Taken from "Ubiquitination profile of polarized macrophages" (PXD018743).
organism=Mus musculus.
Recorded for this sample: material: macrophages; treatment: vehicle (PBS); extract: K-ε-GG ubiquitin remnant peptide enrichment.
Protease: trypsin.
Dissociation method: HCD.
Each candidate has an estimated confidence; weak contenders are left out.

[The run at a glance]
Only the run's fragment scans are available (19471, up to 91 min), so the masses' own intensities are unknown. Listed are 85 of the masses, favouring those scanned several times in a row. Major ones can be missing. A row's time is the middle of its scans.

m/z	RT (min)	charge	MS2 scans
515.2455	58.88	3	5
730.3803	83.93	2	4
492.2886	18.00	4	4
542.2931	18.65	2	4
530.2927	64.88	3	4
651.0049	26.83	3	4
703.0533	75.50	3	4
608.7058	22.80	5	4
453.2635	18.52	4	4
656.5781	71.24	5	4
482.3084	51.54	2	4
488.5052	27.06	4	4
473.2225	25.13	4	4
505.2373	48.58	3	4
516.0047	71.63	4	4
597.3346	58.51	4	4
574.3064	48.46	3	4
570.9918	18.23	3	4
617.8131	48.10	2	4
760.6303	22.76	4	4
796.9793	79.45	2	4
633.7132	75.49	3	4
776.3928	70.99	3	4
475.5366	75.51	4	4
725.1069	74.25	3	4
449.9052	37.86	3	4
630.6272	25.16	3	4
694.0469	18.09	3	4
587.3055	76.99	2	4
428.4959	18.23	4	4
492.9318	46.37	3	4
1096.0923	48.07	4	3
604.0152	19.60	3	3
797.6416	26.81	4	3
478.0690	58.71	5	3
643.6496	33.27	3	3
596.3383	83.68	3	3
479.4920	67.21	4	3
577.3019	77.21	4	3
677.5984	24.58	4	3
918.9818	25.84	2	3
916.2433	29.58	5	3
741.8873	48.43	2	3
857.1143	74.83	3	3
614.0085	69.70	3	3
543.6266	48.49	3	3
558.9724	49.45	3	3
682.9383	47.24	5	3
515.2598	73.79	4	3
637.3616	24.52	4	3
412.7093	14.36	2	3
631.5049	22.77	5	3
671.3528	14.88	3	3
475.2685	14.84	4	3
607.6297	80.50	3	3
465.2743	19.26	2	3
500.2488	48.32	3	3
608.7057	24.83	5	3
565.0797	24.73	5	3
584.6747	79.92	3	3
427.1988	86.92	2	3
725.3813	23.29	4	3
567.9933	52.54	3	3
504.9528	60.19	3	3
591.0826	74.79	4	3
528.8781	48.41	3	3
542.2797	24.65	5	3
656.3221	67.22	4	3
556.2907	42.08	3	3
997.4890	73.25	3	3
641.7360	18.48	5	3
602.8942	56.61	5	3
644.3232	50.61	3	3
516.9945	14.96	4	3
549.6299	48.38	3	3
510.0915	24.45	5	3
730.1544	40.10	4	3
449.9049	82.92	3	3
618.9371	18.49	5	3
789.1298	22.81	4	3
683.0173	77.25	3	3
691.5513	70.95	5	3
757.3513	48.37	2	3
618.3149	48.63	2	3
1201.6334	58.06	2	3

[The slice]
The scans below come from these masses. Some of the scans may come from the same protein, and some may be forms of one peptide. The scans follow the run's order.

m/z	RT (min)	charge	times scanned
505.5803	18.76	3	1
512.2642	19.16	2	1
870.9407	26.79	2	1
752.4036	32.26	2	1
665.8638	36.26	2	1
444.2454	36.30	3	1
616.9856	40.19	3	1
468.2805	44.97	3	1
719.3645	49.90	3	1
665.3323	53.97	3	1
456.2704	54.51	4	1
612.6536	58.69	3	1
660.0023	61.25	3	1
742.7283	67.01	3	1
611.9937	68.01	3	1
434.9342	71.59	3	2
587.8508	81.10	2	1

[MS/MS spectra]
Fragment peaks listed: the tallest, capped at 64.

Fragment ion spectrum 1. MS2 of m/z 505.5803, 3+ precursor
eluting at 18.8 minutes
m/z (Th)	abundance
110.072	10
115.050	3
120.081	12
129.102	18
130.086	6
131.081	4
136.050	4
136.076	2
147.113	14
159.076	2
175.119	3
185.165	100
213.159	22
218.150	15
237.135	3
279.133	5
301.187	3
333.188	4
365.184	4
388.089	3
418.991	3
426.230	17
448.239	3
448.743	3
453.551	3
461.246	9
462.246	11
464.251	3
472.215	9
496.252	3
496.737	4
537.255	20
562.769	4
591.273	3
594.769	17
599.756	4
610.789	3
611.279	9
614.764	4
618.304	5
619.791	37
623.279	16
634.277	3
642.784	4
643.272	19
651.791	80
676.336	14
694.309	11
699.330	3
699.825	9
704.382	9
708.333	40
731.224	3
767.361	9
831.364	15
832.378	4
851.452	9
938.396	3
Leading candidate: VINDK[+114.0429]HDDVM[+15.9949]AK (firm)
Protein: 26S proteasome non-ATPase regulatory subunit 1 (Psmd1, Q3TXS7)
Fragment annotation:
110.072,H immonium
129.102,y1-H2O
130.086,y1-NH3
147.113,y1
185.165,a2
213.159,b2
218.150,y2
301.187,y3-CH4SO
365.184,y3
464.251,y4
472.215,internal-NDK[+114.0429]
537.255,y8++
562.769,y9-CH4SO++
594.769,y9++
619.791,y10-CH4SO++
642.784,y10-H2O++
643.272,y10-NH3++
651.791,y10++
676.336,y11-CH4SO++
694.309,y6
699.330,y11-H2O++
699.825,y11-NH3++
708.333,y11++
831.364,y7

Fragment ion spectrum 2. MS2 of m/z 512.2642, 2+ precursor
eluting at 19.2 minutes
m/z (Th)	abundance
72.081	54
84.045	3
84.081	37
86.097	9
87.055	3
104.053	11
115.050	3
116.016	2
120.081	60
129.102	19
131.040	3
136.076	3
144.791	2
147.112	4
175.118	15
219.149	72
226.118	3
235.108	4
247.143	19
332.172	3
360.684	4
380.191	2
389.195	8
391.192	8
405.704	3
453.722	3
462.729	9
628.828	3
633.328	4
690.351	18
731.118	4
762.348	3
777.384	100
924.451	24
Leading candidate: VFSGK[+114.0429]SER (firm)
Protein: Heterogeneous nuclear ribonucleoprotein L (Hnrnpl, Q8R081)
Fragment annotation:
72.081,V immonium
84.045,E-H2O immonium
120.081,F immonium
175.118,y1
219.149,a2
235.108,internal-FS
247.143,b2
360.684,b6++
380.191,y6-H2O++
389.195,y6++
391.192,b4
453.722,y7-H2O++
462.729,y7++
633.328,b5
690.351,y5
777.384,y6
924.451,y7

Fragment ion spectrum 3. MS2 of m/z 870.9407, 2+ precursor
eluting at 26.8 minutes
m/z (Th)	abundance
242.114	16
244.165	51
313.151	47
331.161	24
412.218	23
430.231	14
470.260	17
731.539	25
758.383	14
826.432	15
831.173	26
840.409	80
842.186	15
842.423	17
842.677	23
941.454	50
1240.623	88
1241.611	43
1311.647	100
Leading candidate: TASAVAGK[+114.0429]TPDASPEPK (good)
Protein: 26S proteasome non-ATPase regulatory subunit 1 (Psmd1, Q3TXS7)
Fragment annotation:
242.114,b3-H2O
244.165,y2
313.151,b4-H2O
331.161,b4
412.218,b5-H2O
430.231,b5
470.260,y4
840.409,y8
941.454,y9
1240.623,y11
1311.647,y12

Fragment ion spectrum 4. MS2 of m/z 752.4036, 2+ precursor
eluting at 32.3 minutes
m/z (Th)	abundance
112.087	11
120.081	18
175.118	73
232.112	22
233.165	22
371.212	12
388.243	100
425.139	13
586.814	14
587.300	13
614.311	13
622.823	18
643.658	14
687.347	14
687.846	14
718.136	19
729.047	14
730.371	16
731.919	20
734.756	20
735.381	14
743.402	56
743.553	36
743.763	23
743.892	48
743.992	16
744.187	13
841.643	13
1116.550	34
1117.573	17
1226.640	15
Leading candidate: not identified

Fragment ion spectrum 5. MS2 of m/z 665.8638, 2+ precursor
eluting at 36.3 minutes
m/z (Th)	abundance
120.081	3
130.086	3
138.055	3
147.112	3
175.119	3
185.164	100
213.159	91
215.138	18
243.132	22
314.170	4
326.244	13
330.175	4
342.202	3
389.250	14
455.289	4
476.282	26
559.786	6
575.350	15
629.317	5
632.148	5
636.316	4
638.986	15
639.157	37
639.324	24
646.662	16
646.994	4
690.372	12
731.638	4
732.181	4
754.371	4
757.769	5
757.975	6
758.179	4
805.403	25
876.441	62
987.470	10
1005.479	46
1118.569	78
Leading candidate: IVLEADDVSK[+114.0429]K (firm)
Protein: SLAM family member 5 (Cd84, Q18PI6)
Fragment annotation:
130.086,y1-NH3
147.112,y1
185.164,a2
213.159,b2
215.138,internal-LE-CO
243.132,internal-LE
314.170,internal-LEA
326.244,b3
330.175,internal-SK[+114.0429]
342.202,internal-VLE
389.250,y2
455.289,b4
476.282,y3
559.786,y9++
575.350,y4
690.372,y5
805.403,y6
876.441,y7
987.470,y8-H2O
1005.479,y8
1118.569,y9

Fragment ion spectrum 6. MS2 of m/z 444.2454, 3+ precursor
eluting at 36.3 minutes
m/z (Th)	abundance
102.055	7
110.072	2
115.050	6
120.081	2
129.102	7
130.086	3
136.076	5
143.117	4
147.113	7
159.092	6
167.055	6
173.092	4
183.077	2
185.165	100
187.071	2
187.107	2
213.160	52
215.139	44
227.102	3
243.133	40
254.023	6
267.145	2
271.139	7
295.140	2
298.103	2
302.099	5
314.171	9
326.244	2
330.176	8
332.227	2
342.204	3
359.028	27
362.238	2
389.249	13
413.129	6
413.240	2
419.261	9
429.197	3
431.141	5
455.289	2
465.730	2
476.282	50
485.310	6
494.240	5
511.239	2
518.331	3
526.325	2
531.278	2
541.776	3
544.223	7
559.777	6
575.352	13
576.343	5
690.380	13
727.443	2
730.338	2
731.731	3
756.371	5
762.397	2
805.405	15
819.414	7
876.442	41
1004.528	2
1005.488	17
The same neutral mass as scan 5, at another charge and at about the same time. Shared peaks include scan 5's y1, y2, y3, y4, y5, y6, y7 and y8.
Leading candidate: IVLEADDVSK[+114.0429]K (firm)
Protein: SLAM family member 5 (Cd84, Q18PI6)
Fragment annotation:
102.055,E immonium
129.102,y1-H2O
130.086,y1-NH3
147.113,y1
185.165,a2
187.071,internal-AD
187.107,internal-VS
213.160,b2
215.139,internal-LE-CO
243.133,internal-LE
302.099,internal-ADD
314.171,internal-LEA
326.244,b3
330.176,internal-SK[+114.0429]
342.204,internal-VLE
389.249,y2
413.240,internal-VLEA
429.197,internal-LEAD
431.141,internal-EADD
455.289,b4
476.282,y3
494.240,y8-H2O++
526.325,b5
575.352,y4
690.380,y5
756.371,b7
805.405,y6
876.442,y7
1005.488,y8

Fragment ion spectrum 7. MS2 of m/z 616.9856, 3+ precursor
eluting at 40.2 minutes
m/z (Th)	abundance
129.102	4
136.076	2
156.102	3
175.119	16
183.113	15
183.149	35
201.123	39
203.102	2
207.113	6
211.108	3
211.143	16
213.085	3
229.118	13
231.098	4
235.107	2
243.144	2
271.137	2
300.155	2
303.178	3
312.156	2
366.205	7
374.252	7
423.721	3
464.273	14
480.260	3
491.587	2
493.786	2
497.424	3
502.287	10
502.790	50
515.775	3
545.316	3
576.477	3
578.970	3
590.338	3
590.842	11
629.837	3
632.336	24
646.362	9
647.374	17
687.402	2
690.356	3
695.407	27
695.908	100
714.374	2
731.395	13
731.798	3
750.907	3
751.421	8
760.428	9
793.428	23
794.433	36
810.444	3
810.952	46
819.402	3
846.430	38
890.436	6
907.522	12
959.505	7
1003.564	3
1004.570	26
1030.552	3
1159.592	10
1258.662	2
Leading candidate: FSNK[+114.0429]VEAIDVEEAKR (firm)
Protein: DNA replication licensing factor MCM4 (Mcm4, P49717)
Fragment annotation:
175.119,y1
207.113,a2
235.107,b2
243.144,y4-H2O++
300.155,internal-VEA
366.205,y6++
374.252,y3
423.721,y7++
480.260,y8++
515.775,y9++
629.837,y11++
632.336,y5
690.356,b5
714.374,y6-NH3
731.395,y6
750.907,y12++
819.402,b6
846.430,y7
890.436,b7
959.505,y8
1030.552,y9
1159.592,y10
1258.662,y11

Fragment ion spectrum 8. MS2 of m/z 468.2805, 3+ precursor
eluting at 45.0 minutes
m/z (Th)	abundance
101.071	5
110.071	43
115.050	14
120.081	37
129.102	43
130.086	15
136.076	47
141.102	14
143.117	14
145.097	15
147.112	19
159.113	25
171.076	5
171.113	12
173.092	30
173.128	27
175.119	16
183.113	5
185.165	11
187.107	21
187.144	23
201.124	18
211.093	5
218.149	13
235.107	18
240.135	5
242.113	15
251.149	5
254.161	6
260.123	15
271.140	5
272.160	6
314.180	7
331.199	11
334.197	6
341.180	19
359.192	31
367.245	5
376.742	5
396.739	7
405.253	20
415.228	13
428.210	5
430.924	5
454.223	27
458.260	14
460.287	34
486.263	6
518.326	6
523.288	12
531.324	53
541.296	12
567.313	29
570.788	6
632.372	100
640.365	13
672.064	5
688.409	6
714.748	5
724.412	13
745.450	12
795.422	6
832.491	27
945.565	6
Leading candidate: VSTAVLSITAK[+114.0429]AK (firm)
Protein: 26S proteasome non-ATPase regulatory subunit 1 (Psmd1, Q3TXS7)
Fragment annotation:
129.102,y1-H2O
130.086,y1-NH3
147.112,y1
159.113,a2
187.107,b2
201.124,y2-NH3
218.149,y2
242.113,internal-STA-H2O
260.123,internal-STA
272.160,internal-TAV
331.199,a4
341.180,b4-H2O
359.192,b4
415.228,internal-TAK[+114.0429]
458.260,b5
460.287,y3
486.263,internal-TAK[+114.0429]A
531.324,y4
632.372,y5
640.365,b7-H2O
745.450,y6
832.491,y7
945.565,y8

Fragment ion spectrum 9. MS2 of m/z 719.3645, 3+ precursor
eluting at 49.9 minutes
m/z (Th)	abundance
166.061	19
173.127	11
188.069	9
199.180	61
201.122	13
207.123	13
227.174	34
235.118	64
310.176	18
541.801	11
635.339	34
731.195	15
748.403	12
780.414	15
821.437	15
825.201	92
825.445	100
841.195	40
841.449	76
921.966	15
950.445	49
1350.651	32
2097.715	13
Leading candidate: ILESSLYSAK[+114.0429]GEEPVEYK (good)
Protein: Integrin alpha-5 (Itga5, P11688)
Fragment annotation:
199.180,a2
227.174,b2
310.176,y2
635.339,y5
950.445,y8
1350.651,y11

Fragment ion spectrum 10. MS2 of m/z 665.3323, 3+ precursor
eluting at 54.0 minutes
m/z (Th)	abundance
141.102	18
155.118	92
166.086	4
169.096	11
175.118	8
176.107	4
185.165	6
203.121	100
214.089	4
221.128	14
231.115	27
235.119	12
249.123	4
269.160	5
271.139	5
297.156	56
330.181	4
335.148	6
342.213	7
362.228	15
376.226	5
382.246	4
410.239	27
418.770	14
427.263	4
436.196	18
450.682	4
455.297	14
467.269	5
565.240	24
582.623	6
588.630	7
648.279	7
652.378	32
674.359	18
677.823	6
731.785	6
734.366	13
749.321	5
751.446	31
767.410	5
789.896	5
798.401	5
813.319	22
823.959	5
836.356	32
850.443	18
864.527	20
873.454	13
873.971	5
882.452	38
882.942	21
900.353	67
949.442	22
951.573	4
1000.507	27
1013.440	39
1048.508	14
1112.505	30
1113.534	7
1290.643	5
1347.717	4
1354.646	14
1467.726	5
Leading candidate: VMPAQLK[+114.0429]VLSM[+15.9949]TETC[+57.0215]R (firm)
Protein: 26S proteasome non-ATPase regulatory subunit 1 (Psmd1, Q3TXS7)
Fragment annotation:
141.102,internal-PA-CO
169.096,internal-PA
175.118,y1
203.121,a2
231.115,b2
297.156,internal-PAQ
335.148,y2
342.213,internal-K[+114.0429]V
410.239,internal-PAQL
436.196,y3
450.682,y7++
455.297,internal-LK[+114.0429]V
565.240,y4
588.630,y14+++
648.279,y5-H2O
652.378,internal-PAQLK[+114.0429]
677.823,y10++
734.366,y11++
749.321,y6-CH4SO
751.446,internal-PAQLK[+114.0429]V
798.401,y12++
813.319,y6
836.356,y7-CH4SO
850.443,y14-CH4SO++
882.452,y14++
900.353,y7
949.442,y8-CH4SO
1013.440,y8
1048.508,y9-CH4SO
1112.505,y9
1290.643,y10-CH4SO
1354.646,y10
1467.726,y11

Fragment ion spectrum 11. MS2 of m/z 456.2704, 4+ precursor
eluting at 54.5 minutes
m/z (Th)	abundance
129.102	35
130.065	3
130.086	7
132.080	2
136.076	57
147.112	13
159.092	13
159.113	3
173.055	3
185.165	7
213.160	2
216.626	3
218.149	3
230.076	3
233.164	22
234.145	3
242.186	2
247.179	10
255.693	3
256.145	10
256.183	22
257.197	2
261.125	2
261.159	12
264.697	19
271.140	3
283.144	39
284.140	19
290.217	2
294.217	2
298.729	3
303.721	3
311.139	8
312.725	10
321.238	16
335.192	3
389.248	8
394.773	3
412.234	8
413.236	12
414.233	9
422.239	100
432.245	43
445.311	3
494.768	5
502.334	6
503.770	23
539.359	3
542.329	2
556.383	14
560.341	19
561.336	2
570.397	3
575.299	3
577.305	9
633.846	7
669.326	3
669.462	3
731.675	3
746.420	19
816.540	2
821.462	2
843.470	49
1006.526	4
Leading candidate: KKLSVLFYPWKPTSK (firm)
Protein: Beta-mannosidase (Manba, Q8K2I4)
Fragment annotation:
129.102,b2++
130.086,y1-NH3
136.076,Y immonium
147.112,y1
185.165,internal-VL-CO
213.160,internal-VL
216.626,y4++
233.164,internal-LF-CO
234.145,y2
242.186,internal-KL
256.145,internal-PW-CO
257.197,b2
261.125,internal-YP
261.159,internal-LF
283.144,internal-FY-CO
284.140,internal-PW
311.139,internal-FY
335.192,y3
412.234,internal-PWK
413.236,y7-H2O++
414.233,y4-H2O
422.239,y7++
432.245,y4
494.768,y8-H2O++
503.770,y8++
539.359,b5-NH3
542.329,y5-H2O
556.383,b5
560.341,y5
575.299,internal-YPWK
577.305,y9++
633.846,y10++
669.462,b6
746.420,y6
816.540,b7
843.470,y7
1006.526,y8

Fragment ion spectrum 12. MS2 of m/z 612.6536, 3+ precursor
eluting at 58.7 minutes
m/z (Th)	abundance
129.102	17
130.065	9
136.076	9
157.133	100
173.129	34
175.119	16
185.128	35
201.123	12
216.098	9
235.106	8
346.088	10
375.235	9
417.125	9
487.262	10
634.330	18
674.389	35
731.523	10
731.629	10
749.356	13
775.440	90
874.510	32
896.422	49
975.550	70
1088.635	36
Leading candidate: ALADDDFLTVTGK[+114.0429]TVR (firm)
Protein: DNA replication licensing factor MCM4 (Mcm4, P49717)
Fragment annotation:
157.133,a2
173.129,internal-TV-CO
175.119,y1
185.128,b2
201.123,internal-TV
346.088,internal-DDD
375.235,y3
417.125,internal-ADDD
674.389,y5
775.440,y6
874.510,y7
975.550,y8
1088.635,y9

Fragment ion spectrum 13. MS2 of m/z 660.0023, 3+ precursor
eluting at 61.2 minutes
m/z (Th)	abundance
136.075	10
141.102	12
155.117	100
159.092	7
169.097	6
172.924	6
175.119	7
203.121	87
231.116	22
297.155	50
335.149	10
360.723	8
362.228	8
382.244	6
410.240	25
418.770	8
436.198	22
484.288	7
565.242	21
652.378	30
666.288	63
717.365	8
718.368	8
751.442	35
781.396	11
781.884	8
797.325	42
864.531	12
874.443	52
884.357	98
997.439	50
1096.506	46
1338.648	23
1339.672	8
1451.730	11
Relative to scan 10, the neutral mass is about 15.99 Da lighter. Shared peaks include scan 10's b2, y1, y2, y3 and y4. Moved by the same mass: scan 10's y6 to 797.325, y7 to 884.357, y8 to 997.439, y9 to 1096.506, y10 to 1338.648.
Leading candidate: VMPAQLK[+114.0429]VLSMTETC[+57.0215]R (firm)
Protein: 26S proteasome non-ATPase regulatory subunit 1 (Psmd1, Q3TXS7)
Fragment annotation:
141.102,internal-PA-CO
169.097,internal-PA
175.119,y1
203.121,a2
231.116,b2
297.155,internal-PAQ
335.149,y2
410.240,internal-PAQL
436.198,y3
484.288,internal-QLK[+114.0429]
565.242,y4
652.378,internal-PAQLK[+114.0429]
666.288,y5
717.365,y11-H2O++
751.442,internal-PAQLK[+114.0429]V
781.396,y12-H2O++
781.884,y12-NH3++
797.325,y6
874.443,y14++
884.357,y7
997.439,y8
1096.506,y9
1338.648,y10
1451.730,y11

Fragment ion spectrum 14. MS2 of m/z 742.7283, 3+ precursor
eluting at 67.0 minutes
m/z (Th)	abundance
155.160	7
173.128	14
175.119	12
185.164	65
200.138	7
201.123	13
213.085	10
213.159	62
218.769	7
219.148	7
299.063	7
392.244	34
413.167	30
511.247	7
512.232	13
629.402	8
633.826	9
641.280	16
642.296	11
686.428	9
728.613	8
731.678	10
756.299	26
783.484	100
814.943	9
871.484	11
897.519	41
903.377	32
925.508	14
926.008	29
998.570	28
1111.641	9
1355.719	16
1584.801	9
Leading candidate: VIFPDAEVEDITNPGLK[+114.0429]VR (firm)
Protein: Mitochondrial tRNA methylthiotransferase CDK5RAP1 (Cdk5rap1, Q8BTW8)
Fragment annotation:
175.119,y1
185.164,a2
213.085,internal-PD
213.159,b2
392.244,y6++
413.167,internal-PDAE
512.232,internal-PDAEV
629.402,y4
686.428,y5
783.484,y6
897.519,y7
998.570,y8
1111.641,y9
1355.719,y11

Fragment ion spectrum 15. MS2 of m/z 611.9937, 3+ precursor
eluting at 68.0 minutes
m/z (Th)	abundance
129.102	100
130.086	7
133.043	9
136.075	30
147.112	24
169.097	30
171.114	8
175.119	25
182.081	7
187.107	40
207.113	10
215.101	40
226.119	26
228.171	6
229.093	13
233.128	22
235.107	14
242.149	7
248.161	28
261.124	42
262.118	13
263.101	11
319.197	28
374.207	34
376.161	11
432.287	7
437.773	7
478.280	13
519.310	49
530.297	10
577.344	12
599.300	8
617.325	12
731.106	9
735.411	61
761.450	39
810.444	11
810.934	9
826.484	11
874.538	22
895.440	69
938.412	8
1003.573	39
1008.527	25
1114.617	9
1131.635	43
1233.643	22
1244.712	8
Leading candidate: VDFNNLQELK[+114.0429]SLATK (firm)
Protein: Protein arginine N-methyltransferase 9 (Prmt9, Q3U3W5)
Fragment annotation:
129.102,y1-H2O
130.086,y1-NH3
147.112,y1
187.107,a2
215.101,b2
248.161,y2
319.197,y3
376.161,internal-FNN
432.287,y4
437.773,y7++
519.310,y5
761.450,y6
810.444,y13++
874.538,y7
1003.573,y8
1114.617,y9-NH3
1131.635,y9
1244.712,y10

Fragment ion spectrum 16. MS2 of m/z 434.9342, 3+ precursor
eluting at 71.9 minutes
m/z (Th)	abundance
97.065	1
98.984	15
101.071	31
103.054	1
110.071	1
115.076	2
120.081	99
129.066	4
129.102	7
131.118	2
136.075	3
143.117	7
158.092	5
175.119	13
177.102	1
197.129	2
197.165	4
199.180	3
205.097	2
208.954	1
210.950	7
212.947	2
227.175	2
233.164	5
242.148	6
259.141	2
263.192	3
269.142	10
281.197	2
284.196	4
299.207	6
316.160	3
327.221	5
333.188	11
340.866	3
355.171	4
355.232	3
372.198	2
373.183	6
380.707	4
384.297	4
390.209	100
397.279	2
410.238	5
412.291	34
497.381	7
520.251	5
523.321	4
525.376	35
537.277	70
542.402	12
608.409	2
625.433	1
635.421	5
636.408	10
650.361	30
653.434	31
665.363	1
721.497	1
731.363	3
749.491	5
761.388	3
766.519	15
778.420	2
Leading candidate: KGILLQLFGGTR (firm)
Protein: DNA replication licensing factor MCM4 (Mcm4, P49717)
Fragment annotation:
101.071,Q immonium
120.081,F immonium
158.092,y1-NH3
175.119,y1
177.102,internal-FG-CO
199.180,internal-IL-CO
205.097,internal-FG
227.175,internal-IL
242.148,internal-LQ
259.141,y2-NH3
263.192,b5++
269.142,y5++
281.197,b3-H2O
284.196,internal-GIL
299.207,b3
316.160,y3-NH3
327.221,b6++
333.188,y3
355.232,internal-LLQ
372.198,y4-H2O
373.183,y4-NH3
380.707,y7-H2O++
384.297,a4
390.209,y4
397.279,internal-GILL
412.291,b4
497.381,a5
520.251,y5-NH3
525.376,b5
537.277,y5
635.421,b6-H2O
636.408,b6-NH3
650.361,y6
653.434,b6
749.491,b7-NH3
761.388,y7-NH3
766.519,b7
778.420,y7

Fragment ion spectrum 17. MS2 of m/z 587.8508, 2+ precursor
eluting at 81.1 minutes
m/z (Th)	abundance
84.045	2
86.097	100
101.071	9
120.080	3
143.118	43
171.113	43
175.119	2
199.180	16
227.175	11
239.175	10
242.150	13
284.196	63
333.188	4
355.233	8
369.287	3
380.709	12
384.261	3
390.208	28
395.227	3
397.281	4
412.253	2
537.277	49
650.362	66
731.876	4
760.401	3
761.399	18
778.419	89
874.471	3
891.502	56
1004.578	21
Compared with scan 16, this peptide measures about 128.09 Da lighter. Shared peaks include scan 16's y1, y3, y4, y5, y6 and y7. Shifted by that mass: scan 16's b3 to 171.113 (b2 here), b4 to 284.196 (b3 here), b5 to 397.281 (b4 here).
Leading candidate: GILLQLFGGTR (firm)
Protein: DNA replication licensing factor MCM4 (Mcm4, P49717)
Fragment annotation:
84.045,Q-NH3 immonium
86.097,L/I immonium
101.071,Q immonium
120.080,F immonium
143.118,a2
171.113,b2
175.119,y1
199.180,internal-IL-CO
227.175,internal-IL
242.150,internal-LQ
284.196,b3
333.188,y3
355.233,internal-LLQ
369.287,a4
380.709,y7-H2O++
390.208,y4
397.281,b4
537.277,y5
650.362,y6
761.399,y7-NH3
778.419,y7
874.471,y8-NH3
891.502,y8
1004.578,y9

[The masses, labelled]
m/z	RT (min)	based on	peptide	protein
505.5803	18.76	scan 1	VINDK[+114.0429]HDDVM[+15.9949]AK	Psmd1
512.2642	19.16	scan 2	VFSGK[+114.0429]SER	Hnrnpl
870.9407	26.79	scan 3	TASAVAGK[+114.0429]TPDASPEPK	Psmd1
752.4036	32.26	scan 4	not assigned	-
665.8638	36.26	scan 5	IVLEADDVSK[+114.0429]K	Cd84
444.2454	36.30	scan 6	IVLEADDVSK[+114.0429]K	Cd84
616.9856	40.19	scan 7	FSNK[+114.0429]VEAIDVEEAKR	Mcm4
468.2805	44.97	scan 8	VSTAVLSITAK[+114.0429]AK	Psmd1
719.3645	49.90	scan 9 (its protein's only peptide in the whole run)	ILESSLYSAK[+114.0429]GEEPVEYK	Itga5 (rests on one peptide)
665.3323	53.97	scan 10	VMPAQLK[+114.0429]VLSM[+15.9949]TETC[+57.0215]R	Psmd1
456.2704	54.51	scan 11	KKLSVLFYPWKPTSK	Manba
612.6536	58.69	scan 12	ALADDDFLTVTGK[+114.0429]TVR	Mcm4
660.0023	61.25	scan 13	VMPAQLK[+114.0429]VLSMTETC[+57.0215]R	Psmd1
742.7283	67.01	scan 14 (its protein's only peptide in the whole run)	VIFPDAEVEDITNPGLK[+114.0429]VR	Cdk5rap1 (rests on one peptide)
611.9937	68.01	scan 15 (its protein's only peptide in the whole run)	VDFNNLQELK[+114.0429]SLATK	Prmt9 (rests on one peptide)
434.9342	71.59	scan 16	KGILLQLFGGTR	Mcm4
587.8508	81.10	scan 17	GILLQLFGGTR	Mcm4

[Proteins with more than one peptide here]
- Scans 1, 3, 8, 10 and 13: 4 peptides of 26S proteasome non-ATPase regulatory subunit 1 (Psmd1, Q3TXS7). These scans cover residues 303-319, 716-727, 828-840 and 884-899 of its 953 residues.
- Scans 7, 12, 16 and 17: 4 peptides of DNA replication licensing factor MCM4 (Mcm4, P49717). These scans cover residues 477-488, 748-762 and 845-860 of its 862 residues.